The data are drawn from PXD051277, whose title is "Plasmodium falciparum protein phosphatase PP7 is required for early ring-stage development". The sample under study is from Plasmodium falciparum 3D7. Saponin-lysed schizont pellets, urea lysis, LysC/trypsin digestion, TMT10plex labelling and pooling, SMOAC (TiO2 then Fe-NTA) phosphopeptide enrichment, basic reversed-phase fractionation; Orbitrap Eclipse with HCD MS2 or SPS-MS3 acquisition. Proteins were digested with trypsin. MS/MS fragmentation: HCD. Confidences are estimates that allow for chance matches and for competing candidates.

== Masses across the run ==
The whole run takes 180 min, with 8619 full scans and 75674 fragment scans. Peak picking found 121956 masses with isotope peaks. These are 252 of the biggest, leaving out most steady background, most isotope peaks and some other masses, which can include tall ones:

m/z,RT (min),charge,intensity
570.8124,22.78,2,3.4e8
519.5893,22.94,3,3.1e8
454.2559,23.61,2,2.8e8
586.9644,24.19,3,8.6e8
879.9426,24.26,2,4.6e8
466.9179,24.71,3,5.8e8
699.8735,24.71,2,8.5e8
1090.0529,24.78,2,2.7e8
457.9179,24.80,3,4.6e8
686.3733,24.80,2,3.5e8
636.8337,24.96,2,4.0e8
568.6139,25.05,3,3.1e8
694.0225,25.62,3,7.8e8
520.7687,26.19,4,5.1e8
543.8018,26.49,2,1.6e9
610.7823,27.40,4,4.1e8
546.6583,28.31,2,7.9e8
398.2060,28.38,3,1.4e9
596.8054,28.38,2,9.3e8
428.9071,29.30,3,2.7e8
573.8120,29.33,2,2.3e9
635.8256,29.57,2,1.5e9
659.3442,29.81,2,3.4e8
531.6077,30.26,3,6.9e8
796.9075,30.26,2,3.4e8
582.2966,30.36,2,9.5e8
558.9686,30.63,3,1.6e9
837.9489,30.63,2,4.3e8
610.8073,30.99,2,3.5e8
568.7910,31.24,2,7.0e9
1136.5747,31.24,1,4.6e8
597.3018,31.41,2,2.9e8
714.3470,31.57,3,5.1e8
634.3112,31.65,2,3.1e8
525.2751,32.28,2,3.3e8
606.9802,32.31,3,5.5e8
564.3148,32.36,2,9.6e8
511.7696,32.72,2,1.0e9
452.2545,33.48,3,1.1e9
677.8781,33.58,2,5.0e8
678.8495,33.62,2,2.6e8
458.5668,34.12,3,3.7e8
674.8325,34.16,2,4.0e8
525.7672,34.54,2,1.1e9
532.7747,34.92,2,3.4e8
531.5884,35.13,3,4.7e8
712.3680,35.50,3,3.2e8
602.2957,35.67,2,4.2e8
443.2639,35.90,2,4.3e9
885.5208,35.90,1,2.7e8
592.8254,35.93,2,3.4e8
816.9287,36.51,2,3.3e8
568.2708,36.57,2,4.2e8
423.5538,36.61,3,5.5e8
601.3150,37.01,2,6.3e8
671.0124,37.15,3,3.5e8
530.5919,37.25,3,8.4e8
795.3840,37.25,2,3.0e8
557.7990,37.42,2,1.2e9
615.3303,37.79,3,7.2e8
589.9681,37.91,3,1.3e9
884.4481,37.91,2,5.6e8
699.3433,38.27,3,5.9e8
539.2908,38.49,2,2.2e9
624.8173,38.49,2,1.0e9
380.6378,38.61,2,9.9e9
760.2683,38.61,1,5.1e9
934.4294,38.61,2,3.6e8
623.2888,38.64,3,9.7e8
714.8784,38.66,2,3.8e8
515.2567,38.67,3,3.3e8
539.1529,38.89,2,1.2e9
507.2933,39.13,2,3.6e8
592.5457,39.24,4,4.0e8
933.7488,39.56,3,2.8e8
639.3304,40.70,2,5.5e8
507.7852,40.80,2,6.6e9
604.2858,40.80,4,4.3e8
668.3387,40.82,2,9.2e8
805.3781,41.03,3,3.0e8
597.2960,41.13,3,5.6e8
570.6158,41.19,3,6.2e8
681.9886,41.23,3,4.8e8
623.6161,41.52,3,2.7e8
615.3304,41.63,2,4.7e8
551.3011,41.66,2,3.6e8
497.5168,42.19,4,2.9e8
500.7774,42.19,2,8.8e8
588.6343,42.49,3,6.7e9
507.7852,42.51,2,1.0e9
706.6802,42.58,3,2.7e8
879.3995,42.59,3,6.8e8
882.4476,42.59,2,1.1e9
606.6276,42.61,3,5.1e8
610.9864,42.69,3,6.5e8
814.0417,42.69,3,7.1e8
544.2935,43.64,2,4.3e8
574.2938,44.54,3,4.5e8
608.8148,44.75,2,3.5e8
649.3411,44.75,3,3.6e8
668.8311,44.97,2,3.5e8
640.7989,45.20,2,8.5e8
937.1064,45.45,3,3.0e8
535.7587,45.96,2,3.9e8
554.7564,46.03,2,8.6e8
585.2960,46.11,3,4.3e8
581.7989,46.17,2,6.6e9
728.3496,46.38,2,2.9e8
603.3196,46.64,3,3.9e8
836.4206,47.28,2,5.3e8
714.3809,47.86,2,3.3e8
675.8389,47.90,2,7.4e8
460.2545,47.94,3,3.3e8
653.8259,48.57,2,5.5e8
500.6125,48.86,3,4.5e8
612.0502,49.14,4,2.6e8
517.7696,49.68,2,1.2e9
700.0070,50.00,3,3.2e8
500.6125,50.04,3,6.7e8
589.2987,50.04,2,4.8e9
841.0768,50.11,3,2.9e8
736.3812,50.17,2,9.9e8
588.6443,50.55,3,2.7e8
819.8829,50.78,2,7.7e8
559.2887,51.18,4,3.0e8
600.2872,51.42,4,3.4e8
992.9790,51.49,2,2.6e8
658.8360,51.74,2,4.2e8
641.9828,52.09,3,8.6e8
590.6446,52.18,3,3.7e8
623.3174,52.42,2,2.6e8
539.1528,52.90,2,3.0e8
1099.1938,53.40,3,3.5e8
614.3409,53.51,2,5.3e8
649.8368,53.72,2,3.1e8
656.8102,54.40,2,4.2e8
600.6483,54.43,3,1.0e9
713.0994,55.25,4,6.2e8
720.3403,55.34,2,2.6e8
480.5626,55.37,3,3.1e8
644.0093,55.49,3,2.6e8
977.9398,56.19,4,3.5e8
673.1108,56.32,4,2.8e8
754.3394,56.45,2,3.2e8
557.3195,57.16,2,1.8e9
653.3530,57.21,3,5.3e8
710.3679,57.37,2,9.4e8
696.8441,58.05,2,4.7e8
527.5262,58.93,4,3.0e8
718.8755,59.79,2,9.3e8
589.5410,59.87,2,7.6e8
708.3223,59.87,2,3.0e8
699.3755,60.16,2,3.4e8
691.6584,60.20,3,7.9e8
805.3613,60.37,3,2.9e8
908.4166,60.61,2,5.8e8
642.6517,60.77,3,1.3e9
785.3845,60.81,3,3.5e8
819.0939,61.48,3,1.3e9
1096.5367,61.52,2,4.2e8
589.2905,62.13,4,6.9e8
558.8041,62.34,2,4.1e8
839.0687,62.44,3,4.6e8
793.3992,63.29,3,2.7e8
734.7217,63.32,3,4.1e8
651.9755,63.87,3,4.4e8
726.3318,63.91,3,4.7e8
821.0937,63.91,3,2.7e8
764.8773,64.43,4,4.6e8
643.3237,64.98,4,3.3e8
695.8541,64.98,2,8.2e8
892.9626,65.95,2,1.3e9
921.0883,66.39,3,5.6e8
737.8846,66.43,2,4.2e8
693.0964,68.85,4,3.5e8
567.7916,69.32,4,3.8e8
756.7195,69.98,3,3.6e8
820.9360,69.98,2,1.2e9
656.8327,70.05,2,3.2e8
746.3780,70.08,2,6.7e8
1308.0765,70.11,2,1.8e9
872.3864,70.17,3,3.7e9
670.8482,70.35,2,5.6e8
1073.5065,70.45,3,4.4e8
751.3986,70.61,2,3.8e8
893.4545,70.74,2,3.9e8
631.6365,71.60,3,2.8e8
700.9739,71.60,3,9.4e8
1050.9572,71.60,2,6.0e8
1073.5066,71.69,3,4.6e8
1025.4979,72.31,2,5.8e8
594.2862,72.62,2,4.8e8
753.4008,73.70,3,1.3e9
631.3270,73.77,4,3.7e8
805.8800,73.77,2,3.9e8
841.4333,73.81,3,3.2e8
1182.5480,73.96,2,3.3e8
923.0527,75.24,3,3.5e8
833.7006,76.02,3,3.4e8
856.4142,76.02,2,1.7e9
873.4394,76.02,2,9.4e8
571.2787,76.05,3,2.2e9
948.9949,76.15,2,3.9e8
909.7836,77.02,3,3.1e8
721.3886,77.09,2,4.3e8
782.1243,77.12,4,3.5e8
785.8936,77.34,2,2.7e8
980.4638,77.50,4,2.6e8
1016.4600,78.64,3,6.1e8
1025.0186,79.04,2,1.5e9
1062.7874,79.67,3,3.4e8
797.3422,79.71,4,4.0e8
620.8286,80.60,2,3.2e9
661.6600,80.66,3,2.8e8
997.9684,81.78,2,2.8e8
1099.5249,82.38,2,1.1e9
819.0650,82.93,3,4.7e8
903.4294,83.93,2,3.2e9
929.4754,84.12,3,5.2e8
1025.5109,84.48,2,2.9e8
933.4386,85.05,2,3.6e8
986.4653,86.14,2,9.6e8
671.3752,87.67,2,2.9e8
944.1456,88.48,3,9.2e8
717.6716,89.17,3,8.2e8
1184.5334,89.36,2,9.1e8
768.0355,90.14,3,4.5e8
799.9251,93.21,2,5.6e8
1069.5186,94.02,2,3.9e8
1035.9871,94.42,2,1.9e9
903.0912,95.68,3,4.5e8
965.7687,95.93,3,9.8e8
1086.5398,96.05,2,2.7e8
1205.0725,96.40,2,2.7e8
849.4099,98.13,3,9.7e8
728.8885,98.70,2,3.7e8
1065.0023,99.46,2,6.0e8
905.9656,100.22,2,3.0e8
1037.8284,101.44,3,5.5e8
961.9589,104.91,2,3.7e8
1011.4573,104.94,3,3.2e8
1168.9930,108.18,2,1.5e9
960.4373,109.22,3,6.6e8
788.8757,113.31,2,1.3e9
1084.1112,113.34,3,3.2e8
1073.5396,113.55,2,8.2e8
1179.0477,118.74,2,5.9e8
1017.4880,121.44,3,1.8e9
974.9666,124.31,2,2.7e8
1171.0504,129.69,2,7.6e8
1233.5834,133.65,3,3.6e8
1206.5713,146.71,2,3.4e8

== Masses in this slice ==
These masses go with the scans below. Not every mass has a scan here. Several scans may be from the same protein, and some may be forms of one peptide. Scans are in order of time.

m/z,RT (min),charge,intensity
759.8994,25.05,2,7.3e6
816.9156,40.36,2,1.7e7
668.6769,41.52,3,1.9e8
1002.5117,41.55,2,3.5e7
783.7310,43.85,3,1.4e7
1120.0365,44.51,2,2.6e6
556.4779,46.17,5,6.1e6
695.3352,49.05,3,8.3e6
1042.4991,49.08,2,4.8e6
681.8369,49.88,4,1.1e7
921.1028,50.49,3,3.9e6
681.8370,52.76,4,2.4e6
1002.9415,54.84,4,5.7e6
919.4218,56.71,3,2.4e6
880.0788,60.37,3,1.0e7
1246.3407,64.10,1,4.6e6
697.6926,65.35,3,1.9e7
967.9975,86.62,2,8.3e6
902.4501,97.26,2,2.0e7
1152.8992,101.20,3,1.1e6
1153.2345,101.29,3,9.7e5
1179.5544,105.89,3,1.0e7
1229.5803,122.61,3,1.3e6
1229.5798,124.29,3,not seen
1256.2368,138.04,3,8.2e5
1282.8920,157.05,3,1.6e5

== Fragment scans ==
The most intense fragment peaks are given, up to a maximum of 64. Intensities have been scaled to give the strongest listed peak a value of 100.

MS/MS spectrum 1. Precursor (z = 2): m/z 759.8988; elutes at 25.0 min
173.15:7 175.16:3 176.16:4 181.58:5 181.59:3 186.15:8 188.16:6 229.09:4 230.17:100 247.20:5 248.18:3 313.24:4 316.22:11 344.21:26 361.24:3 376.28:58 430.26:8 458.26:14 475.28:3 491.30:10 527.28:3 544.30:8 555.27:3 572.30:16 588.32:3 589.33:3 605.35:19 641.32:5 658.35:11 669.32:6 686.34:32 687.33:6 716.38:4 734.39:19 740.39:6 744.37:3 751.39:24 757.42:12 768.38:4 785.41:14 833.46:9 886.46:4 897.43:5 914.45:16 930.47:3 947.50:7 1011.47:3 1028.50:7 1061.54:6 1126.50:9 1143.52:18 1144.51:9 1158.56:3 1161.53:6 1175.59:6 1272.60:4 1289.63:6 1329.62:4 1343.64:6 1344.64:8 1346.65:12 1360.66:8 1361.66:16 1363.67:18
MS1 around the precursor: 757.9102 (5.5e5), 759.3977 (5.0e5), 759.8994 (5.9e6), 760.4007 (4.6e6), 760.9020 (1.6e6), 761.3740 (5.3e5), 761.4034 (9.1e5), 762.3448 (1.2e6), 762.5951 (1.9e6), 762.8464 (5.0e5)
Possible sequences:
* [+229.1629]-NNNNVENDK[+229.1629] - 99%
Protein: Vacuolar protein sorting-associated protein 9, putative (PF3D7_0815800, Q8IAZ5)
Matched peaks: tag ion at 230.17, y1 at 376.28, b4 at 686.34, b1 at 344.21, precursor-NH3++ at 751.39, y4 at 734.39, y3 at 605.35, b8 at 1143.52, b3 at 572.30, b6 at 914.45, b5 at 785.41, b2 at 458.26, a5 at 757.42, a1 at 316.22, a4 at 658.35, y2 at 491.30, y5 at 833.46, b8-NH3 at 1126.50, a2 at 430.26, a3 at 544.30, y6 at 947.50, b7 at 1028.50, y7 at 1061.54, b4-NH3 at 669.32, y8 at 1175.59, b6-NH3 at 897.43, y4-H2O at 716.38, internal-NN at 229.09, a6 at 886.46, b5-NH3 at 768.38, y3-NH3 at 588.32, y8-NH3 at 1158.56, y6-NH3 at 930.47, b7-NH3 at 1011.47, b3-NH3 at 555.27

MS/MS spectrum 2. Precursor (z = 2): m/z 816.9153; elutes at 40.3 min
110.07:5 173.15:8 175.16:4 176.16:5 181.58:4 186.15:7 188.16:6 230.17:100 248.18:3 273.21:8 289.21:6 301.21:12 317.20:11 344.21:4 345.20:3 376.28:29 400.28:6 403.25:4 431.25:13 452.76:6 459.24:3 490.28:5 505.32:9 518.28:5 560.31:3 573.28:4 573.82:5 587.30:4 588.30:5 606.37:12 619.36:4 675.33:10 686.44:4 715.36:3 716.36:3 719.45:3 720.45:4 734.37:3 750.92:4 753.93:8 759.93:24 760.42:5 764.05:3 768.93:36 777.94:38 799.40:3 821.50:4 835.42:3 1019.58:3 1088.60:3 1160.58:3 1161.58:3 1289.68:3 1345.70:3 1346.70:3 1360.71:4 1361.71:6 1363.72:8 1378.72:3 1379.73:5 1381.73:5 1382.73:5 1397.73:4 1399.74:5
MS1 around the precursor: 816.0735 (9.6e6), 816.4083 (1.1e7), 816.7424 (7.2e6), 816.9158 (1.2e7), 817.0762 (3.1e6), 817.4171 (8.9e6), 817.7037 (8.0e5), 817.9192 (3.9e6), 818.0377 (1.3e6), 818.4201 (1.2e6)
Possible sequences:
* [+229.1629]-SNSS[+79.9663]QTITEK[+229.1629] - 75%
* [+229.1629]-SNSSQT[+79.9663]ITEK[+229.1629] - 25%
Protein: Vacuolar protein sorting-associated protein 9, putative (PF3D7_0815800, Q8IAZ5)
Matched peaks, taking the likeliest candidate: tag ion at 230.17, y1 at 376.28, b2 at 431.25, y3 at 606.37, b1 at 317.20, y2 at 505.32, a1 at 289.21, a3 at 490.28, b3 at 518.28, b4-H3PO4 at 587.30, a2 at 403.25, y4 at 719.45, b5-H3PO4 at 715.36

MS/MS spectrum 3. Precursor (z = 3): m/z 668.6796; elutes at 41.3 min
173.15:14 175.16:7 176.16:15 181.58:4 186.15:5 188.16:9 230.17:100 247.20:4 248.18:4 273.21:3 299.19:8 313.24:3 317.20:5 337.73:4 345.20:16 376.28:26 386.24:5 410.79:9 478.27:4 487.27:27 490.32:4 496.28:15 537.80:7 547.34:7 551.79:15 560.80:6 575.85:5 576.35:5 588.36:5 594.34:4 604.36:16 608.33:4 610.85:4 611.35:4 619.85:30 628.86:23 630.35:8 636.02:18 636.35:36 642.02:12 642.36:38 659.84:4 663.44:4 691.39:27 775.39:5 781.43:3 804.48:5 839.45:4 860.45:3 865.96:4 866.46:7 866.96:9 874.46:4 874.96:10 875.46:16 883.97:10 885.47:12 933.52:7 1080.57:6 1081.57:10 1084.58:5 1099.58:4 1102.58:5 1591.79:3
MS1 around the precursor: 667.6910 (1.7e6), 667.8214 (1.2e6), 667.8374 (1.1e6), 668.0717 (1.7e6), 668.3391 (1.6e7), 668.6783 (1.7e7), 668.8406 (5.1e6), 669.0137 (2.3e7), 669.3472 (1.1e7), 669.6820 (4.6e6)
Possible sequences:
* [+229.1629]-DK[+229.1629]S[+79.9663]SDEISGGNK[+229.1629] - 90%
* [+229.1629]-DK[+229.1629]SS[+79.9663]DEISGGNK[+229.1629] - 5%
Protein: Vacuolar protein sorting-associated protein 9, putative (PF3D7_0815800, Q8IAZ5)
Matched peaks, taking the likeliest candidate: tag ion at 230.17, precursor-H3PO4+++ 13C at 636.35, b5-H3PO4++ at 487.27, y5 at 691.39, y1 at 376.28, precursor-H3PO4+++ at 636.02, b1 at 345.20, y4 at 604.36, b6-H3PO4++ at 551.79, y7 at 933.52, y3 at 547.34, b3-H3PO4++ at 386.24, y6 at 804.48, a1 at 317.20, b6-H3PO4 at 1102.58, y2 at 490.32, b7-H3PO4++ at 608.33, y11-H3PO4++ at 781.43

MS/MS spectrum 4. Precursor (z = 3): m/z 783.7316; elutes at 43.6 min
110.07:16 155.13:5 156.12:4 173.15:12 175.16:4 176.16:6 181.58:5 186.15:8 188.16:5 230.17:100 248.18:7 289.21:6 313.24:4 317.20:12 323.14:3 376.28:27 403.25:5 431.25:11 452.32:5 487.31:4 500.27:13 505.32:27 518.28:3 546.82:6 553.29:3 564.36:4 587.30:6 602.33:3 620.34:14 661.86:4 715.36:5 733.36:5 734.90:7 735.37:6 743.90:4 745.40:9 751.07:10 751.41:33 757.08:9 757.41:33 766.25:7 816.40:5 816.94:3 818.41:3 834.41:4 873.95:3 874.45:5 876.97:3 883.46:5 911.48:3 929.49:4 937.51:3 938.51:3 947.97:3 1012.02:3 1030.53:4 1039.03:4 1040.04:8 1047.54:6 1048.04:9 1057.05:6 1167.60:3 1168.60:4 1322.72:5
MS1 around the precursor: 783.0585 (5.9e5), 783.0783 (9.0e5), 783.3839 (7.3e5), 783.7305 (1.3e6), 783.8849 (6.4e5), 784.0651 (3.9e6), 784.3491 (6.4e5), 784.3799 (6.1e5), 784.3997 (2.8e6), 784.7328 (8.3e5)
Possible sequences:
* [+229.1629]-SNSSQT[+79.9663]ITEK[+229.1629]DDEK[+229.1629] - 60%
* [+229.1629]-SNSS[+79.9663]QTITEK[+229.1629]DDEK[+229.1629] - 30%
* [+229.1629]-SNS[+79.9663]SQTITEK[+229.1629]DDEK[+229.1629] - 5%
* [+229.1629]-SNSSQTIT[+79.9663]EK[+229.1629]DDEK[+229.1629] - 5%
Protein: Vacuolar protein sorting-associated protein 9, putative (PF3D7_0815800, Q8IAZ5)
Matched peaks, taking the likeliest candidate: tag ion at 230.17, y1 at 376.28, y2 at 505.32, y3 at 620.34, b3-H2O at 500.27, b1 at 317.20, b2 at 431.25, precursor-H3PO4+++ at 751.07, y4 at 735.37, y5++ at 546.82, b4-H2O at 587.30, a1 at 289.21, y7 at 1322.72, b6-H3PO4 at 816.40, b5-H2O at 715.36, b12-H3PO4++ 13C at 874.45, b5 at 733.36, a2 at 403.25, y7++ at 661.86, b7-H3PO4 at 929.49, y2-H2O at 487.31, b8-H3PO4 at 1030.53, b12-H3PO4++ at 873.95, b3 at 518.28, y3-H2O at 602.33

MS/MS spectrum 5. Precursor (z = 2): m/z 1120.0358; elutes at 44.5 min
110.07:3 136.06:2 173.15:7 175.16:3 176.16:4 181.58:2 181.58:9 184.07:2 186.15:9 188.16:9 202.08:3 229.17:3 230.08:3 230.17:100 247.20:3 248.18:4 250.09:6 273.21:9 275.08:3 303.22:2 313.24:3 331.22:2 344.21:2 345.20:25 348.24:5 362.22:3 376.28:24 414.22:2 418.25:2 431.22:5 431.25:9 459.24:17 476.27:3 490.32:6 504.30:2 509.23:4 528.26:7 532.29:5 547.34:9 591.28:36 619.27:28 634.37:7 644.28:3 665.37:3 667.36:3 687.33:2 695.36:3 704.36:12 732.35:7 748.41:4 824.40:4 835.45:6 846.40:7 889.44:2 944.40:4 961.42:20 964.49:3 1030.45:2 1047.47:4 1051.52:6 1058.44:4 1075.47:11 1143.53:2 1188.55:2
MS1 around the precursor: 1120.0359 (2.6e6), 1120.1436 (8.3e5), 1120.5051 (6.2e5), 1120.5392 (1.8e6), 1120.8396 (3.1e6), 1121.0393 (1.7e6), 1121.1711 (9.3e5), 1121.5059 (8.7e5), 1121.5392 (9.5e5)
Possible sequences:
* [+229.1629]-DNC[+57.0215]INDNISESNSGNK[+229.1629] - 99%
Protein: Vacuolar protein sorting-associated protein 9, putative (PF3D7_0815800, Q8IAZ5)
Matched peaks: tag ion at 230.17, a3 at 591.28, b3 at 619.27, b1 at 345.20, y1 at 376.28, b6 at 961.42, b2 at 459.24, a4 at 704.36, b7 at 1075.47, y3 at 547.34, a2 at 431.25, b4 at 732.35, b5 at 846.40, y4 at 634.37, y6 at 835.45, y2 at 490.32, y8 at 1051.52, b6-NH3 at 944.40, a7 at 1047.47, b7-NH3 at 1058.44, y5 at 748.41, internal-ND at 230.08, y7 at 964.49, internal-NC[+57.0215] at 275.08, internal-SN at 202.08, internal-SN-H2O at 184.07, b8 at 1188.55

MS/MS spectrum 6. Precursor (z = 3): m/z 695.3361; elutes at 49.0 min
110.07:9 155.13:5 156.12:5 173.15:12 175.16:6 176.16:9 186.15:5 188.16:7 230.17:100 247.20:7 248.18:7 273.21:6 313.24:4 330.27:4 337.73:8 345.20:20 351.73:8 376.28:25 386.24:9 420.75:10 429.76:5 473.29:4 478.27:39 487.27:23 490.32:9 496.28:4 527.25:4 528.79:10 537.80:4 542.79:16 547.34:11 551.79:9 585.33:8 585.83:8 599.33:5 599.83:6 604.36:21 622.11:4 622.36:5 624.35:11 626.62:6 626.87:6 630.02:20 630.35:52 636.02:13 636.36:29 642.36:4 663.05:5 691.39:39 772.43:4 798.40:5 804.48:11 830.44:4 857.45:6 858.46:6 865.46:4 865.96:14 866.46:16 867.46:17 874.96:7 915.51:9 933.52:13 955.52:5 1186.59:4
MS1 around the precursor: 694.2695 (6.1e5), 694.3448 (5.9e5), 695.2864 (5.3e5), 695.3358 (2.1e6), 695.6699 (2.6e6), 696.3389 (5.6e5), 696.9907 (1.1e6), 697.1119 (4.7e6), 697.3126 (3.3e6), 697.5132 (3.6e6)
Relative to scan 3, this peptide measures about 79.97 Da heavier. The peaks in common include scan 3's b1, y1, y2, y3, y4, y5, y6 and y7.
Possible sequences:
* [+229.1629]-DK[+229.1629]S[+79.9663]S[+79.9663]DEISGGNK[+229.1629] - 90%
* [+229.1629]-DK[+229.1629]S[+79.9663]SDEIS[+79.9663]GGNK[+229.1629] - 10%
Protein: Vacuolar protein sorting-associated protein 9, putative (PF3D7_0815800, Q8IAZ5)
Matched peaks, taking the likeliest candidate: tag ion at 230.17, y5 at 691.39, y1 at 376.28, y4 at 604.36, b1 at 345.20, y7 at 933.52, y6 at 804.48, y3 at 547.34, b3-H3PO4++ at 386.24, y7-H2O at 915.51, y2 at 490.32, b2++ at 351.73, b5-H3PO4++ at 527.25, y2-NH3 at 473.29

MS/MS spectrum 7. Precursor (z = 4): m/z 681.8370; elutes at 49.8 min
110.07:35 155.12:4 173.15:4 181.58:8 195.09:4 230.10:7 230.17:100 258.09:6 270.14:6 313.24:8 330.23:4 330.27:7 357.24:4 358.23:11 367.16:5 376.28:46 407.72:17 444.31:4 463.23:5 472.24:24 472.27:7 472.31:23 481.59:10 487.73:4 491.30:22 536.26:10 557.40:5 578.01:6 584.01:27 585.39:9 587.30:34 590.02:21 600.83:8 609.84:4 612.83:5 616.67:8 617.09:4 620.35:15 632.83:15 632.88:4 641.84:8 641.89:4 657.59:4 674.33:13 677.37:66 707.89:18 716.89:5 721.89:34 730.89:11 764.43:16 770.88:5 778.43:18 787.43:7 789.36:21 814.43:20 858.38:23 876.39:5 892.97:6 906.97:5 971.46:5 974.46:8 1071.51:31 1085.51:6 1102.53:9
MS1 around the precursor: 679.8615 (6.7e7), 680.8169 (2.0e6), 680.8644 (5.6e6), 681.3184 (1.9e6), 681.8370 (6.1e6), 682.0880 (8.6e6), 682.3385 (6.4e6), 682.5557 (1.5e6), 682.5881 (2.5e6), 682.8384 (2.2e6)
Possible sequences:
* [+229.1629]-QNDSDS[+79.9663]INK[+229.1629]IPC[+57.0215]HGEDK[+229.1629] - 99%
Protein: Vacuolar protein sorting-associated protein 9, putative (PF3D7_0815800, Q8IAZ5)
Matched peaks: tag ion at 230.17, y4 at 677.37, y1 at 376.28, immonium H at 110.07, b9-H3PO4++ at 721.89, b3 at 587.30, y7 at 1071.51, internal-NK[+229.1629] at 472.31, b6-H3PO4 at 858.38, y2 at 491.30, b5 at 789.36, y5 at 814.43, b10-H3PO4++ at 778.43, y5++ at 407.72, y3 at 620.35, b4 at 674.33, b1 at 358.23, y7++ at 536.26, internal-INK[+229.1629] at 585.39, y6 at 974.46, b2 at 472.27, internal-PC[+57.0215]-CO at 230.10, internal-PC[+57.0215] at 258.09, b8-H3PO4 at 1085.51, b12-H3PO4++ at 906.97, b7-H3PO4 at 971.46, b9++ at 770.88, internal-HG at 195.09, y6++ at 487.73, a1 at 330.23, internal-NK[+229.1629]-CO at 444.31

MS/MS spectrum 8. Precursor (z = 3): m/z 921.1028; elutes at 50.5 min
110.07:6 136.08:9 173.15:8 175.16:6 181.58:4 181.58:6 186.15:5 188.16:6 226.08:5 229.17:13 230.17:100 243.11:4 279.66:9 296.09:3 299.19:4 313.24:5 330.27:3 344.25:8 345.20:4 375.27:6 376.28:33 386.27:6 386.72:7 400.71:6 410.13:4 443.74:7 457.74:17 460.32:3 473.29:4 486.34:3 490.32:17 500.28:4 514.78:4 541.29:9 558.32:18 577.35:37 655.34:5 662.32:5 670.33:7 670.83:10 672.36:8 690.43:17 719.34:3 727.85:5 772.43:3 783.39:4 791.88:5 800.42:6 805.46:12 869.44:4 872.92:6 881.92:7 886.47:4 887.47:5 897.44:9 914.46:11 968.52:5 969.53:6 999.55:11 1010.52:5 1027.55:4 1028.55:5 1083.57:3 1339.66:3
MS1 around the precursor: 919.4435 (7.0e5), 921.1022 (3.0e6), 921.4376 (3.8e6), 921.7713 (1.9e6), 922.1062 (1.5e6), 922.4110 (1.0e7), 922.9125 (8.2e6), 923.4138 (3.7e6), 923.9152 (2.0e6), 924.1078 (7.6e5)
Possible sequences:
* [+229.1629]-RGDNQNLQS[+79.9663]DNQNYDISNK[+229.1629] - 99%
Protein: Vacuolar protein sorting-associated protein 9, putative (PF3D7_0815800, Q8IAZ5)
Matched peaks: tag ion at 230.17, y3 at 577.35, y1 at 376.28, b3 at 558.32, y4 at 690.43, b6++ at 457.74, y2 at 490.32, y5 at 805.46, b6 at 914.46, a7 at 999.55, b10-H3PO4++ 13C at 670.83, b3-NH3 at 541.29, b6-NH3 at 897.44, immonium Y at 136.08, b3++ at 279.66, b4 at 672.36, b10-H3PO4++ at 670.33, b1 at 386.27, y6 13C at 969.53, b5 at 800.42, b5++ at 400.71, b4-NH3 at 655.34, y6 at 968.52, b7 13C at 1028.55, b7-NH3 at 1010.52, internal-NQ at 243.11, b5-NH3 at 783.39, a6 at 886.47, b7 at 1027.55, y2-NH3 at 473.29, a5 at 772.43, b10-H3PO4 at 1339.66

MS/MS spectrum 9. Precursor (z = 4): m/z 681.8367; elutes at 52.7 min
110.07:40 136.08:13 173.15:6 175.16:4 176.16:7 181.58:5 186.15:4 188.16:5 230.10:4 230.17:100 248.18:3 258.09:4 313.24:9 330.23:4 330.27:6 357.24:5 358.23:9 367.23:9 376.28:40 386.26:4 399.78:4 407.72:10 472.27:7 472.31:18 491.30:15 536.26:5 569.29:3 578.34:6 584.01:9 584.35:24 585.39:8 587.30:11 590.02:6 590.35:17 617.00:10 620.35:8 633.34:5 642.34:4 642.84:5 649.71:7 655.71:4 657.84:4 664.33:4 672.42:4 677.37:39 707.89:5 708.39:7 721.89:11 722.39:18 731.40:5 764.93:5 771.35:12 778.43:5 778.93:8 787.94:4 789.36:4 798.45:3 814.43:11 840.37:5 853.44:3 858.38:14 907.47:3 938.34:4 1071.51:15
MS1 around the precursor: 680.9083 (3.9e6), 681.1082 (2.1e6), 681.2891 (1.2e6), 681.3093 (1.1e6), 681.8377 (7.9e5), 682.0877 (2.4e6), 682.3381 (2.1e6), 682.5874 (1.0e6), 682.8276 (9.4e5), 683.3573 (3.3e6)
Same precursor as scan 7, but 3 min later. The peaks in common include scan 7's y1, y2, y3, y4, y5, y5++, y7 and y7++.
Possible sequences:
* [+229.1629]-QNDSDS[+79.9663]INK[+229.1629]IPC[+57.0215]HGEDK[+229.1629] - 70%
* [+229.1629]-QNDS[+79.9663]DSINK[+229.1629]IPC[+57.0215]HGEDK[+229.1629] - 30%
Protein: Vacuolar protein sorting-associated protein 9, putative (PF3D7_0815800, Q8IAZ5)
Matched peaks, taking the likeliest candidate: tag ion at 230.17, y1 at 376.28, immonium H at 110.07, y4 at 677.37, b9-H3PO4++ 13C at 722.39, internal-NK[+229.1629] at 472.31, y2 at 491.30, y7 at 1071.51, b6-H3PO4 at 858.38, b5-H2O at 771.35, y5 at 814.43, b9-H3PO4++ at 721.89, b3 at 587.30, y5++ at 407.72, b1 at 358.23, internal-INK[+229.1629] at 585.39, b10-H3PO4++ 13C at 778.93, y3 at 620.35, b2 at 472.27, b10-H3PO4++ at 778.43, y7++ at 536.26, b5 at 789.36, a1 at 330.23, internal-PC[+57.0215]-CO at 230.10, internal-PC[+57.0215] at 258.09, b6-H2O at 938.34, b3-H2O at 569.29

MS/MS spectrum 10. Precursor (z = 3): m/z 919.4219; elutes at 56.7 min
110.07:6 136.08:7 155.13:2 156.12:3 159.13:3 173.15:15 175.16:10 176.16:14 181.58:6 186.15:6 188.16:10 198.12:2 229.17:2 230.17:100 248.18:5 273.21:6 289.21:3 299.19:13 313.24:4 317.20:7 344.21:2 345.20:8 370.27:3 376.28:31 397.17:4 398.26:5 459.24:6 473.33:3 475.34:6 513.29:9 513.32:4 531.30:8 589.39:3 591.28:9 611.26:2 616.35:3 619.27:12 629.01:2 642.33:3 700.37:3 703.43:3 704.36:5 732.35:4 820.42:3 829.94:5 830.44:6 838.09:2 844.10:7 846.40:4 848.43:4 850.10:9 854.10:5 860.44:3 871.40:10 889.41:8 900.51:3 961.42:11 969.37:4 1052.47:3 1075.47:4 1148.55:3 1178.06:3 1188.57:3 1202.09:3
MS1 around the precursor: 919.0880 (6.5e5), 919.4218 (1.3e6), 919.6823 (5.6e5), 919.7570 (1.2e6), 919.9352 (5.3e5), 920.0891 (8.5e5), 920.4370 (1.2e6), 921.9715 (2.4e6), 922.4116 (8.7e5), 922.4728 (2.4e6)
Possible sequences:
* [+229.1629]-DNC[+57.0215]INDNIS[+79.9663]ES[+79.9663]NSGNK[+229.1629]K[+229.1629] - 35%
* [+229.1629]-DNC[+57.0215]INDNISES[+79.9663]NS[+79.9663]GNK[+229.1629]K[+229.1629] - 30%
* [+229.1629]-DNC[+57.0215]INDNIS[+79.9663]ESNS[+79.9663]GNK[+229.1629]K[+229.1629] - 30%
Protein: Vacuolar protein sorting-associated protein 9, putative (PF3D7_0815800, Q8IAZ5)
Matched peaks, taking the likeliest candidate: tag ion at 230.17, y1 at 376.28, b3 at 619.27, b6 at 961.42, a3 at 591.28, b1 at 345.20, a1 at 317.20, b2 at 459.24, a4 at 704.36, b7 at 1075.47, b4 at 732.35, b5 at 846.40

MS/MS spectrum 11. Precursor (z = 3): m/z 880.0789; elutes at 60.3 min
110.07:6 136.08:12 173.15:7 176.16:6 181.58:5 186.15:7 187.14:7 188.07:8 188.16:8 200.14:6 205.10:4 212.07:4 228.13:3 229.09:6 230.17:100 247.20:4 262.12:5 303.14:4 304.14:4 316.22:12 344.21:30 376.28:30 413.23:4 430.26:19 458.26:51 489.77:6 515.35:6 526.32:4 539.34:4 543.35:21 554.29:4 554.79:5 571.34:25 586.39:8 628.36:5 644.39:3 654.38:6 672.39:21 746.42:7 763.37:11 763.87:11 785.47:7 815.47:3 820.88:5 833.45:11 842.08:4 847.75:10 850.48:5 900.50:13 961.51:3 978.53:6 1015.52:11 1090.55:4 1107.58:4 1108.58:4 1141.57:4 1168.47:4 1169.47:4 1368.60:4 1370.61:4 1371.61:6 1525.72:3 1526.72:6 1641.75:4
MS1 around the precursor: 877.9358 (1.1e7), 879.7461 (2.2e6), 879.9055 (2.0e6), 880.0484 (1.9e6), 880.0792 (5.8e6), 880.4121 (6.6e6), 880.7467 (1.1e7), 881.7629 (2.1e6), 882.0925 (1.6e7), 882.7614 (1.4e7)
Possible sequences:
* [+229.1629]-NNITLDDGS[+79.9663]YEEQSC[+57.0215]ARK[+229.1629] - 99%
Protein: Vacuolar protein sorting-associated protein 9, putative (PF3D7_0815800, Q8IAZ5)
Matched peaks: tag ion at 230.17, b2 at 458.26, y1 at 376.28, b1 at 344.21, b3 at 571.34, b4 at 672.39, a3 at 543.35, a2 at 430.26, b6 at 900.50, immonium Y at 136.08, a1 at 316.22, b7 at 1015.52, y11-H3PO4++ 13C at 763.87, y5-NH3 at 833.45, y11-H3PO4++ at 763.37, y3-NH3 at 586.39, b5 at 785.47, y4-NH3 at 746.42, internal-NI-CO at 200.14, y6++ at 489.77, b4-H2O at 654.38, y11-H3PO4 13C at 1526.72, y2-NH3 at 515.35, y6 at 978.53, y5 at 850.48, y12-H3PO4++ at 820.88, y7++ 13C at 554.79, y7 13C at 1108.58, y7 at 1107.58, y7-NH3 at 1090.55, y7++ at 554.29, b9-H3PO4 at 1141.57, a4 at 644.39, y6-NH3 at 961.51, y11-H3PO4 at 1525.72, internal-NI at 228.13

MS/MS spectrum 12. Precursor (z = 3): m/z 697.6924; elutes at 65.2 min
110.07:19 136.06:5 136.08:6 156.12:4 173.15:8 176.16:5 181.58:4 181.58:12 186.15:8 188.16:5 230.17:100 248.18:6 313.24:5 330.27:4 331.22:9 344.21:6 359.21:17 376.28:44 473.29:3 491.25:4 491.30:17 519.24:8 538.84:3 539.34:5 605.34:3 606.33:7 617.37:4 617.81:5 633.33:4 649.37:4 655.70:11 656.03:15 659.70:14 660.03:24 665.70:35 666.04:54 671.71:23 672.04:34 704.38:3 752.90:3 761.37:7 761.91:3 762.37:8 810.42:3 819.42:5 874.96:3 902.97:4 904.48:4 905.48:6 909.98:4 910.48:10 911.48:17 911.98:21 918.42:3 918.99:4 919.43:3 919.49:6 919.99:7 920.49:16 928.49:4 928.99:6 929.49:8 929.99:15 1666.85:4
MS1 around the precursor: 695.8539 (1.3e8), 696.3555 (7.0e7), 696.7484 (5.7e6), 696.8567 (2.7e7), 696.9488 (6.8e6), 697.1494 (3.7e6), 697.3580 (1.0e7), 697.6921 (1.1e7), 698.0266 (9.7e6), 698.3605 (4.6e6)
Possible sequences:
* [+229.1629]-EC[+57.0215]LES[+79.9663]SLK[+229.1629]DDK[+229.1629] - 55%
* [+229.1629]-EC[+57.0215]LESS[+79.9663]LK[+229.1629]DDK[+229.1629] - 45%
Protein: Vacuolar protein sorting-associated protein 9, putative (PF3D7_0815800, Q8IAZ5)
Matched peaks, taking the likeliest candidate: tag ion at 230.17, y1 at 376.28, b1 at 359.21, y2 at 491.30, a1 at 331.22, b2 at 519.24, y3 at 606.33, b4 at 761.37, a2 at 491.25, y2-H2O at 473.29, y5++ at 538.84

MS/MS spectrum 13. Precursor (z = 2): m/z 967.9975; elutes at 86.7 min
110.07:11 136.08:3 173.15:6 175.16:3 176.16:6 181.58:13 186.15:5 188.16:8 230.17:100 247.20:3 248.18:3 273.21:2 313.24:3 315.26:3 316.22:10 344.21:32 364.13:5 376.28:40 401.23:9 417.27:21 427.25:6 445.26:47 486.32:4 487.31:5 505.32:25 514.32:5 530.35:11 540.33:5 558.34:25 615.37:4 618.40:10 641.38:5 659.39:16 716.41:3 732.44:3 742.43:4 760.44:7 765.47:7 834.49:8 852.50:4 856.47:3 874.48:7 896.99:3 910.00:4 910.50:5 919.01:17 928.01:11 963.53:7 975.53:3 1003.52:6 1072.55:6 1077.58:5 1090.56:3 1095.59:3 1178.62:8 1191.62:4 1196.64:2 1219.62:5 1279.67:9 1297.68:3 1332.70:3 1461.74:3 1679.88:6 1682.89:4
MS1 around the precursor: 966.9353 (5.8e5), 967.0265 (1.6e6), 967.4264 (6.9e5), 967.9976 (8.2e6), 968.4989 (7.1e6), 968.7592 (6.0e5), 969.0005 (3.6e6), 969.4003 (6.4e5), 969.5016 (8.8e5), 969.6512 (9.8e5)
Possible sequences:
* [+229.1629]-NTITTNES[+79.9663]FIEK[+229.1629] - 99%
Protein: Vacuolar protein sorting-associated protein 9, putative (PF3D7_0815800, Q8IAZ5)
Matched peaks: tag ion at 230.17, b2 at 445.26, y1 at 376.28, b1 at 344.21, y2 at 505.32, b3 at 558.34, a2 at 417.27, precursor-H3PO4++ at 919.01, b4 at 659.39, a3 at 530.35, y3 at 618.40, a1 at 316.22, y9-H3PO4 at 1279.67, y8-H3PO4 at 1178.62, y5-H3PO4 at 834.49, b6 at 874.48, y4 at 765.47, y6-H3PO4 at 963.53, b5 at 760.44, b7 at 1003.52, b2-H2O at 427.25, b8-H3PO4 at 1072.55, b9-H3PO4 at 1219.62, b4-H2O at 641.38, y7-H3PO4 at 1077.58, y2-H2O at 487.31, b3-H2O at 540.33, b5-H2O at 742.43, a7 at 975.53, b10-H3PO4 at 1332.70, b6-H2O at 856.47, b11-H3PO4 at 1461.74, a5 at 732.44

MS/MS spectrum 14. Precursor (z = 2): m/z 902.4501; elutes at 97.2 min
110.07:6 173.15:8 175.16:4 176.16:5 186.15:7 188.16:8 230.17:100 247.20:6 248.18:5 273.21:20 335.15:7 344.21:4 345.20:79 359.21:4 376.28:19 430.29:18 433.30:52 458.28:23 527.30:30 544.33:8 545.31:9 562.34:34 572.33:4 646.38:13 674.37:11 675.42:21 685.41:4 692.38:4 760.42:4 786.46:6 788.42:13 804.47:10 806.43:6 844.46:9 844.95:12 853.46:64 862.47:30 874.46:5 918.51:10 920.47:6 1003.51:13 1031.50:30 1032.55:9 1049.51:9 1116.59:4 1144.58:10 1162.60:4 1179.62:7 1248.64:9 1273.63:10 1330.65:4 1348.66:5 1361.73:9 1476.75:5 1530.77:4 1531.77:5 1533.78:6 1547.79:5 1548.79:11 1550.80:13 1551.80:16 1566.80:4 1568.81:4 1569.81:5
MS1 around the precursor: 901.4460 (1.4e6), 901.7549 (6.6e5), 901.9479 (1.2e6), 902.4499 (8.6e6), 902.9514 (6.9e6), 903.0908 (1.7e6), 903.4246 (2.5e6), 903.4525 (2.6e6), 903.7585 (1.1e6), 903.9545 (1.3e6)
Possible sequences:
* [+229.1629]-DLS[+79.9663]FNNEIEGK[+229.1629] - 99%
Protein: Vacuolar protein sorting-associated protein 9, putative (PF3D7_0815800, Q8IAZ5)
Matched peaks: tag ion at 230.17, b1 at 345.20, precursor-H3PO4++ at 853.46, y2 at 433.30, y3 at 562.34, b3-H3PO4 at 527.30, b7-H3PO4 at 1031.50, b2 at 458.28, y4 at 675.42, y1 at 376.28, a2 at 430.29, b5-H3PO4 at 788.42, b4-H3PO4 at 674.37, y5 at 804.47, y6 at 918.51, b9-H3PO4 at 1273.63, b8-H3PO4 at 1144.58, y3-NH3 at 545.31, y7 at 1032.55, y9-H3PO4 at 1248.64, y10-H3PO4 at 1361.73, y3-H2O at 544.33, y8 at 1179.62, y5-H2O at 786.46, y8-NH3 at 1162.60, b10-H3PO4 at 1330.65

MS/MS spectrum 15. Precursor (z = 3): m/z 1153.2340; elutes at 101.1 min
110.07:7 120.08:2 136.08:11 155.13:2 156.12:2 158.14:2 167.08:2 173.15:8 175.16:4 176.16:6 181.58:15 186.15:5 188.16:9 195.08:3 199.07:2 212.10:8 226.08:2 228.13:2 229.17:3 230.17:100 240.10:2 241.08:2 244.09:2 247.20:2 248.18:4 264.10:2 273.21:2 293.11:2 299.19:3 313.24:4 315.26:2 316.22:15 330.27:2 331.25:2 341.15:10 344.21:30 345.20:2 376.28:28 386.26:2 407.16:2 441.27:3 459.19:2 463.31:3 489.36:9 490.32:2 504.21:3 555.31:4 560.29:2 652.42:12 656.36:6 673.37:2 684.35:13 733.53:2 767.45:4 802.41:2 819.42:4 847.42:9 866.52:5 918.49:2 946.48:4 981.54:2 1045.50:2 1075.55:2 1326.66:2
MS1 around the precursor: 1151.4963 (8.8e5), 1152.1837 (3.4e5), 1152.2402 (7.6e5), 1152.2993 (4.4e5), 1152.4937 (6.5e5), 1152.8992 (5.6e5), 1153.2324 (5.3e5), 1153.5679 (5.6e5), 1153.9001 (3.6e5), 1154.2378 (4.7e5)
Possible sequences:
* [+229.1629]-NPNEYVQQDT[+79.9663]FK[+229.1629]QSEEDVDYLK[+229.1629] picked at isotope +1 - 85%
* [+229.1629]-NPNEYVQQDTFK[+229.1629]QS[+79.9663]EEDVDYLK[+229.1629] picked at isotope +1 - 10%
Protein: Vacuolar protein sorting-associated protein 9, putative (PF3D7_0815800, Q8IAZ5)
Matched peaks, taking the likeliest candidate: tag ion at 230.17, b1 at 344.21, y1 at 376.28, a1 at 316.22, b4 at 684.35, y3 at 652.42, immonium Y at 136.08, internal-PNE at 341.15, y2 at 489.36, b5 at 847.42, a4 at 656.36, y5 at 866.52, b3 at 555.31, b6 at 946.48, a5 at 819.42, y4 at 767.45, internal-PNEY at 504.21, b2 at 441.27, a6 at 918.49, immonium F at 120.08, internal-NEY at 407.16, y9 at 1326.66, y6 at 981.54

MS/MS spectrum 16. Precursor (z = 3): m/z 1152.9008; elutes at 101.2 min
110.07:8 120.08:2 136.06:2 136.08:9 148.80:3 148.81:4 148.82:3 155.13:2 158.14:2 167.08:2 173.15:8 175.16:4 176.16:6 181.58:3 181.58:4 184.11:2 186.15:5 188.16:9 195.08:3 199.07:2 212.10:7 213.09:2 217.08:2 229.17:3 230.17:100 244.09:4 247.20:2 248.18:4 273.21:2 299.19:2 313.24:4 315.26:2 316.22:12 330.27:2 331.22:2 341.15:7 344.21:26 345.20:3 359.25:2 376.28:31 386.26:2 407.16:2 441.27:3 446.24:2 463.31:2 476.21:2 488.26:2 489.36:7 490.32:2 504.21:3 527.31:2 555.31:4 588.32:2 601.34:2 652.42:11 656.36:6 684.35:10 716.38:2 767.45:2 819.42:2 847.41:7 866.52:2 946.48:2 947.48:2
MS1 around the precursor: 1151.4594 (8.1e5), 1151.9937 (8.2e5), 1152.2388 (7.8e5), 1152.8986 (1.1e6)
Possible sequences:
* [+229.1629]-NPNEYVQQDTFK[+229.1629]QS[+79.9663]EEDVDYLK[+229.1629] - 70%
* [+229.1629]-NPNEYVQQDT[+79.9663]FK[+229.1629]QSEEDVDYLK[+229.1629] - 25%
Protein: Vacuolar protein sorting-associated protein 9, putative (PF3D7_0815800, Q8IAZ5)
Matched peaks, taking the likeliest candidate: tag ion at 230.17, y1 at 376.28, b1 at 344.21, a1 at 316.22, y3 at 652.42, b4 at 684.35, immonium Y at 136.08, internal-PNE at 341.15, b5 at 847.41, y2 at 489.36, a4 at 656.36, b3 at 555.31, b2 at 441.27, internal-PNEY at 504.21, a5 at 819.42, b6 at 946.48, y4 at 767.45, immonium F at 120.08, a3 at 527.31, y5 at 866.52, internal-NEY at 407.16, y1-NH3 at 359.25

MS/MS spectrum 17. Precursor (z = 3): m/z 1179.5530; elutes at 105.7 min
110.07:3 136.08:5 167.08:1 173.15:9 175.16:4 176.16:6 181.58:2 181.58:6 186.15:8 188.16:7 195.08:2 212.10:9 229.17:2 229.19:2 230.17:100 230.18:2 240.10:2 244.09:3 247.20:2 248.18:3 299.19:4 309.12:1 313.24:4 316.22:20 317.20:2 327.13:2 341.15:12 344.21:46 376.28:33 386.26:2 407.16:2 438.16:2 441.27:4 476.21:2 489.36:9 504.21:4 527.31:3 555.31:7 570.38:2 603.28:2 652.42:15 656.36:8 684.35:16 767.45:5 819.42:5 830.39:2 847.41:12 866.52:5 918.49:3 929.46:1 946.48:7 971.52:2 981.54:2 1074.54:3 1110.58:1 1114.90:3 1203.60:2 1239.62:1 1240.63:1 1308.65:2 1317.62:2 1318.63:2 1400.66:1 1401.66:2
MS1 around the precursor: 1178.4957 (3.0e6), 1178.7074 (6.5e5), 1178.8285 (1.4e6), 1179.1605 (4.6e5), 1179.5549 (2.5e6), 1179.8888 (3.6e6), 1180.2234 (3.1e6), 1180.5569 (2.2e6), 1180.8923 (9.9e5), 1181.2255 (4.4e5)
Possible sequences:
* [+229.1629]-NPNEYVQQDT[+79.9663]FK[+229.1629]QS[+79.9663]EEDVDYLK[+229.1629] - 99%
Protein: Vacuolar protein sorting-associated protein 9, putative (PF3D7_0815800, Q8IAZ5)
Matched peaks: tag ion at 230.17, b1 at 344.21, y1 at 376.28, a1 at 316.22, b4 at 684.35, y3 at 652.42, internal-PNE at 341.15, b5 at 847.41, y2 at 489.36, internal-PN at 212.10, a4 at 656.36, b6 at 946.48, b3 at 555.31, y4 at 767.45, immonium Y at 136.08, y5 at 866.52, a5 at 819.42, internal-PNEY at 504.21, b2 at 441.27, internal-NE at 244.09, a3 at 527.31, b7 at 1074.54, a6 at 918.49, y9-H3PO4 at 1308.65, b9 13C at 1318.63, b9 at 1317.62, y6 at 981.54, internal-NEY at 407.16, internal-PNEYV at 603.28, b10-H3PO4 13C at 1401.66, b5-NH3 at 830.39, b6-NH3 at 929.46, y8 13C at 1240.63, y8 at 1239.62, y7 at 1110.58, b10-H3PO4 at 1400.66

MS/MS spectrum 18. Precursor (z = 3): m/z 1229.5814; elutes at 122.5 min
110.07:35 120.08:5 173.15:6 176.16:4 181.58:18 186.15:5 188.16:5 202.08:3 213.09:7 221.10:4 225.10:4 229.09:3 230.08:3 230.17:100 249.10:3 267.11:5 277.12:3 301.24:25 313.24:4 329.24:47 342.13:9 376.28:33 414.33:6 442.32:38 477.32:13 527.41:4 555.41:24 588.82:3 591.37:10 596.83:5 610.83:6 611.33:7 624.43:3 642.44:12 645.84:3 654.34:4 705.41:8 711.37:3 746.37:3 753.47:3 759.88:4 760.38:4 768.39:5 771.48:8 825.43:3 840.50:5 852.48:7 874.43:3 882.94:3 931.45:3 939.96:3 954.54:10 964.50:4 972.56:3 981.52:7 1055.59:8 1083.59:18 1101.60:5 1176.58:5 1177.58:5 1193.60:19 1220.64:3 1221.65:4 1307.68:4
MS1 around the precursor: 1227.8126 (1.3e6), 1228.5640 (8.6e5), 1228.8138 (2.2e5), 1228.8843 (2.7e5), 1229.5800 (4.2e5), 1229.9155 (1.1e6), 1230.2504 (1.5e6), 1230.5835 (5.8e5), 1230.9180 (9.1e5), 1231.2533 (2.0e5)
Possible sequences:
* [+229.1629]-VILSES[+79.9663]NEHSNNLDNFEEIPDEFNNTK[+229.1629] - 85%
* [+229.1629]-VILSESNEHS[+79.9663]NNLDNFEEIPDEFNNTK[+229.1629] - 10%
Protein: Vacuolar protein sorting-associated protein 9, putative (PF3D7_0815800, Q8IAZ5)
Matched peaks, taking the likeliest candidate: tag ion at 230.17, b1 at 329.24, b2 at 442.32, immonium H at 110.07, y1 at 376.28, a1 at 301.24, b3 at 555.41, y8 at 1193.60, b8-H3PO4 at 1083.59, y2 at 477.32, b4 at 642.44, b7-H3PO4 at 954.54, y3 at 591.37, internal-PDE at 342.13, y4 at 705.41, b5 at 771.48, internal-PD at 213.09, y5 at 852.48, y6 at 981.52, b9-H3PO4++ 13C at 611.33, a2 at 414.33, b9-H3PO4++ at 610.83, b12-H3PO4++ at 768.39, immonium F at 120.08, b6-H3PO4 at 840.50, y8-NH3 13C at 1177.58, y8-NH3 at 1176.58, internal-EH at 267.11, b10-H3PO4++ at 654.34, b10-H3PO4 at 1307.68, internal-HS at 225.10, a3 at 527.41, b11-H3PO4++ at 711.37, internal-SN at 202.08, b5-H2O at 753.47, internal-FE at 277.12, internal-EH-H2O at 249.10, internal-DN at 230.08, b9-H3PO4 at 1220.64, b4-H2O at 624.43, internal-NN at 229.09

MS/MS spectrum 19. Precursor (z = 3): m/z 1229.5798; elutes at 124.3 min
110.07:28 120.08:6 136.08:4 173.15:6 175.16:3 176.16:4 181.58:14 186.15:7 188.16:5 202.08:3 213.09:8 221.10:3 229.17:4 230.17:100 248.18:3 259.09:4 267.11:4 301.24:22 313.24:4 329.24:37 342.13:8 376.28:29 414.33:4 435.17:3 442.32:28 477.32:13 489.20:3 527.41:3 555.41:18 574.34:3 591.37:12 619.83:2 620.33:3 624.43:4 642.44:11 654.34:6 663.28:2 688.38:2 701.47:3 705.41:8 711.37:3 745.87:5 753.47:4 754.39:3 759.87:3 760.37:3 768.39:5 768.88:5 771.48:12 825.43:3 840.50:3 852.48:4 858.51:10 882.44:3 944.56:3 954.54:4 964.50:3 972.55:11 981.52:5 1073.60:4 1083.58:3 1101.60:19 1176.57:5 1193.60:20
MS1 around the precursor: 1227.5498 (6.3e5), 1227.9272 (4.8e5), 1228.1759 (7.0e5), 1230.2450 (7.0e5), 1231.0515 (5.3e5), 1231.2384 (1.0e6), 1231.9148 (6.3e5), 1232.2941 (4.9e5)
The same precursor as scan 18, but 2 min later. A modification may sit on another residue here, which would move the fragments between the two sites. Recurring here: that scan's b5, y1, y2, y3, y4, y5, y6 and y8.
Possible sequences:
* [+229.1629]-VILSESNEHS[+79.9663]NNLDNFEEIPDEFNNTK[+229.1629] - 99%
Protein: Vacuolar protein sorting-associated protein 9, putative (PF3D7_0815800, Q8IAZ5)
Matched peaks: tag ion at 230.17, b1 at 329.24, y1 at 376.28, b2 at 442.32, immonium H at 110.07, a1 at 301.24, y8 at 1193.60, b8 at 1101.60, b3 at 555.41, y2 at 477.32, y3 at 591.37, b5 at 771.48, b4 at 642.44, b7 at 972.55, b6 at 858.51, internal-PD at 213.09, internal-PDE at 342.13, y4 at 705.41, immonium F at 120.08, b10-H3PO4++ at 654.34, y6 at 981.52, b12-H3PO4++ 13C at 768.88, b12-H3PO4++ at 768.39, y8-NH3 at 1176.57, a2 at 414.33, internal-EH at 267.11, y5 at 852.48, b7-H2O at 954.54, internal-EE at 259.09, a8 at 1073.60, b5-H2O at 753.47, b4-H2O at 624.43, b6-H2O at 840.50, b8-H2O at 1083.58, b11-H3PO4++ at 711.37, a3 at 527.41, internal-SN at 202.08, a7 at 944.56, b14-H3PO4++ at 882.44, internal-PDEF at 489.20, y6-NH3 at 964.50, y3-NH3 at 574.34, b9++ 13C at 620.33, y4-NH3 at 688.38, b9++ at 619.83

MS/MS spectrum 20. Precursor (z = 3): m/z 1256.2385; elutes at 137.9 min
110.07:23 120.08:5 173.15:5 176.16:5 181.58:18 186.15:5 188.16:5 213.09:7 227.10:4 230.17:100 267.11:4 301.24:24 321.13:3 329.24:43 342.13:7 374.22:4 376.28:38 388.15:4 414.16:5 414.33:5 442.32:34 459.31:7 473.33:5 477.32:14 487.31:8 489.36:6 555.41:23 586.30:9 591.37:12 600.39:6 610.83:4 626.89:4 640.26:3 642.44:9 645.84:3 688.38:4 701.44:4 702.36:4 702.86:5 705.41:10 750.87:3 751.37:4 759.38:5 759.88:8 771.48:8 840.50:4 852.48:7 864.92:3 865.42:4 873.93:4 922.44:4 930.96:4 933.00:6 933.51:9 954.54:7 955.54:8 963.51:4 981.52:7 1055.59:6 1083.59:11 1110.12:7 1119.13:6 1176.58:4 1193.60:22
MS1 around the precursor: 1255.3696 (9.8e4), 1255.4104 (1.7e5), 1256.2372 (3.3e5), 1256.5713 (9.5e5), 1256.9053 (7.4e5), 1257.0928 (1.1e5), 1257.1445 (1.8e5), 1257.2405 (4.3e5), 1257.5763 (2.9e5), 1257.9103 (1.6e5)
Compared with scan 18, this peptide measures about 79.97 Da heavier. Shared peaks include that scan's b5, y1, y2, y3, y4, y5, y6 and y8.
Possible sequences:
* [+229.1629]-VILSES[+79.9663]NEHS[+79.9663]NNLDNFEEIPDEFNNTK[+229.1629] - 99%
Protein: Vacuolar protein sorting-associated protein 9, putative (PF3D7_0815800, Q8IAZ5)
Matched peaks: tag ion at 230.17, b1 at 329.24, y1 at 376.28, b2 at 442.32, a1 at 301.24, b3 at 555.41, immonium H at 110.07, y8 at 1193.60, y2 at 477.32, y3 at 591.37, b8-H3PO4 at 1083.59, y4 at 705.41, b4 at 642.44, b7-H3PO4 13C at 955.54, b5 at 771.48, internal-PDE at 342.13, b7-H3PO4 at 954.54, internal-PD at 213.09, y6 at 981.52, y5 at 852.48, y2-H2O at 459.31, immonium F at 120.08, a2 at 414.33, b6-H3PO4 at 840.50, b9-H3PO4++ at 610.83, y8-NH3 at 1176.58, y6-H2O at 963.51, y4-NH3 at 688.38, internal-EH at 267.11

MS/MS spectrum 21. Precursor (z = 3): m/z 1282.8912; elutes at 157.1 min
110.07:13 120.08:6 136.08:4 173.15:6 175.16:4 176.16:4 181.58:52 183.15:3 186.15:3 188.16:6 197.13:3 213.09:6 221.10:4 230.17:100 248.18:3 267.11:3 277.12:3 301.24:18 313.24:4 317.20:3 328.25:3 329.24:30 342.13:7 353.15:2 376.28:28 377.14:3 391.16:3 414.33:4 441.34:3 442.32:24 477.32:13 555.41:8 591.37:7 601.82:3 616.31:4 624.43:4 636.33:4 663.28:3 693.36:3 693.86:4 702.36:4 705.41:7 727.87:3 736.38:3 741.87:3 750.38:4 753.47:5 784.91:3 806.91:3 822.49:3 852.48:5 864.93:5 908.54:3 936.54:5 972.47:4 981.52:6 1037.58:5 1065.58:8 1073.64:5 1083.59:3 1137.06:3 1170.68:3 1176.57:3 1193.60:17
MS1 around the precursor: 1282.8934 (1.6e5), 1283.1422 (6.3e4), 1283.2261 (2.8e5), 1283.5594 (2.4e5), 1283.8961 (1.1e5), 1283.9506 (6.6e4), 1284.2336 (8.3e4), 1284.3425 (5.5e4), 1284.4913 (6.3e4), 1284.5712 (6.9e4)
Possible sequences:
* [+229.1629]-VILS[+79.9663]ES[+79.9663]NEHS[+79.9663]NNLDNFEEIPDEFNNTK[+229.1629] - 45%
Protein: Vacuolar protein sorting-associated protein 9, putative (PF3D7_0815800, Q8IAZ5), if the peptide is right
Matched peaks: tag ion at 230.17, b1 at 329.24, y1 at 376.28, b2 at 442.32, a1 at 301.24, y8 at 1193.60, y2 at 477.32, immonium H at 110.07, b3 at 555.41, y3 at 591.37, y4 at 705.41, internal-PDE at 342.13, immonium F at 120.08, y6 at 981.52, y5 at 852.48, b5-H3PO4 at 753.47, b4-H3PO4 at 624.43, a2 at 414.33, y8-NH3 at 1176.57, internal-DNF at 377.14, internal-NFE at 391.16

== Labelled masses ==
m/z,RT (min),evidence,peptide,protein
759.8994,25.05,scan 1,[+229.1629]-NNNNVENDK[+229.1629],"Vacuolar protein sorting-associated protein 9, putative (Q8IAZ5)"
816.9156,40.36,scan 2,[+229.1629]-SNSS[+79.9663]QTITEK[+229.1629] (site uncertain),"Vacuolar protein sorting-associated protein 9, putative (Q8IAZ5)"
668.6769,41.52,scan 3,[+229.1629]-DK[+229.1629]S[+79.9663]SDEISGGNK[+229.1629] (site uncertain),"Vacuolar protein sorting-associated protein 9, putative (Q8IAZ5)"
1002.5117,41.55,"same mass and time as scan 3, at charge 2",[+229.1629]-DK[+229.1629]S[+79.9663]SDEISGGNK[+229.1629] (site uncertain),"Vacuolar protein sorting-associated protein 9, putative (Q8IAZ5)"
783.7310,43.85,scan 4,[+229.1629]-SNSSQT[+79.9663]ITEK[+229.1629]DDEK[+229.1629] (site uncertain),"Vacuolar protein sorting-associated protein 9, putative (Q8IAZ5)"
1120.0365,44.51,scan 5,[+229.1629]-DNC[+57.0215]INDNISESNSGNK[+229.1629],"Vacuolar protein sorting-associated protein 9, putative (Q8IAZ5)"
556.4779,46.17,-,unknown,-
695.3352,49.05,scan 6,[+229.1629]-DK[+229.1629]S[+79.9663]S[+79.9663]DEISGGNK[+229.1629] (site uncertain),"Vacuolar protein sorting-associated protein 9, putative (Q8IAZ5)"
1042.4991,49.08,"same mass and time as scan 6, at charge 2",[+229.1629]-DK[+229.1629]S[+79.9663]S[+79.9663]DEISGGNK[+229.1629] (site uncertain),"Vacuolar protein sorting-associated protein 9, putative (Q8IAZ5)"
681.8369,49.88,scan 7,[+229.1629]-QNDSDS[+79.9663]INK[+229.1629]IPC[+57.0215]HGEDK[+229.1629],"Vacuolar protein sorting-associated protein 9, putative (Q8IAZ5)"
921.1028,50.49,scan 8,[+229.1629]-RGDNQNLQS[+79.9663]DNQNYDISNK[+229.1629],"Vacuolar protein sorting-associated protein 9, putative (Q8IAZ5)"
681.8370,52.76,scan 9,[+229.1629]-QNDSDS[+79.9663]INK[+229.1629]IPC[+57.0215]HGEDK[+229.1629] (site uncertain),"Vacuolar protein sorting-associated protein 9, putative (Q8IAZ5)"
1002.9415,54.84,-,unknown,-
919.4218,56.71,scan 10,[+229.1629]-DNC[+57.0215]INDNIS[+79.9663]ES[+79.9663]NSGNK[+229.1629]K[+229.1629] (site uncertain),"Vacuolar protein sorting-associated protein 9, putative (Q8IAZ5)"
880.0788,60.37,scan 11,[+229.1629]-NNITLDDGS[+79.9663]YEEQSC[+57.0215]ARK[+229.1629],"Vacuolar protein sorting-associated protein 9, putative (Q8IAZ5)"
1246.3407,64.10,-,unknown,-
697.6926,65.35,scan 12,[+229.1629]-EC[+57.0215]LES[+79.9663]SLK[+229.1629]DDK[+229.1629] (site uncertain),"Vacuolar protein sorting-associated protein 9, putative (Q8IAZ5)"
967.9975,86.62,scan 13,[+229.1629]-NTITTNES[+79.9663]FIEK[+229.1629],"Vacuolar protein sorting-associated protein 9, putative (Q8IAZ5)"
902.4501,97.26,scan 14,[+229.1629]-DLS[+79.9663]FNNEIEGK[+229.1629],"Vacuolar protein sorting-associated protein 9, putative (Q8IAZ5)"
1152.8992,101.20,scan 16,[+229.1629]-NPNEYVQQDTFK[+229.1629]QS[+79.9663]EEDVDYLK[+229.1629] (site uncertain),"Vacuolar protein sorting-associated protein 9, putative (Q8IAZ5)"
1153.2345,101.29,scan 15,[+229.1629]-NPNEYVQQDT[+79.9663]FK[+229.1629]QSEEDVDYLK[+229.1629] picked at isotope +1 (site uncertain),"Vacuolar protein sorting-associated protein 9, putative (Q8IAZ5)"
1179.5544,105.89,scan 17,[+229.1629]-NPNEYVQQDT[+79.9663]FK[+229.1629]QS[+79.9663]EEDVDYLK[+229.1629],"Vacuolar protein sorting-associated protein 9, putative (Q8IAZ5)"
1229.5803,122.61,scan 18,[+229.1629]-VILSES[+79.9663]NEHSNNLDNFEEIPDEFNNTK[+229.1629] (site uncertain),"Vacuolar protein sorting-associated protein 9, putative (Q8IAZ5)"
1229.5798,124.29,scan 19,[+229.1629]-VILSESNEHS[+79.9663]NNLDNFEEIPDEFNNTK[+229.1629],"Vacuolar protein sorting-associated protein 9, putative (Q8IAZ5)"
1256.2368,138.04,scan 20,[+229.1629]-VILSES[+79.9663]NEHS[+79.9663]NNLDNFEEIPDEFNNTK[+229.1629],"Vacuolar protein sorting-associated protein 9, putative (Q8IAZ5)"
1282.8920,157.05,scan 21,[+229.1629]-VILS[+79.9663]ES[+79.9663]NEHS[+79.9663]NNLDNFEEIPDEFNNTK[+229.1629] (only a guess),"Vacuolar protein sorting-associated protein 9, putative (Q8IAZ5), if the peptide is right"

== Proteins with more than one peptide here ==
- Scans 1, 2, 3, 4, 5, 6, 7, 8, 9, 10, 11, 12, 13, 14, 15, 16, 17, 18, 19 and 20: 14 peptides of Vacuolar protein sorting-associated protein 9, putative (PF3D7_0815800, Q8IAZ5). These scans cover residues 830-846, 851-888, 891-908, 997-1008, 1039-1047, 1213-1224, 1269-1279, 1288-1304, 1539-1557, 1564-1585 and 1601-1614 of its 1833 residues. Scan 21 may belong here too.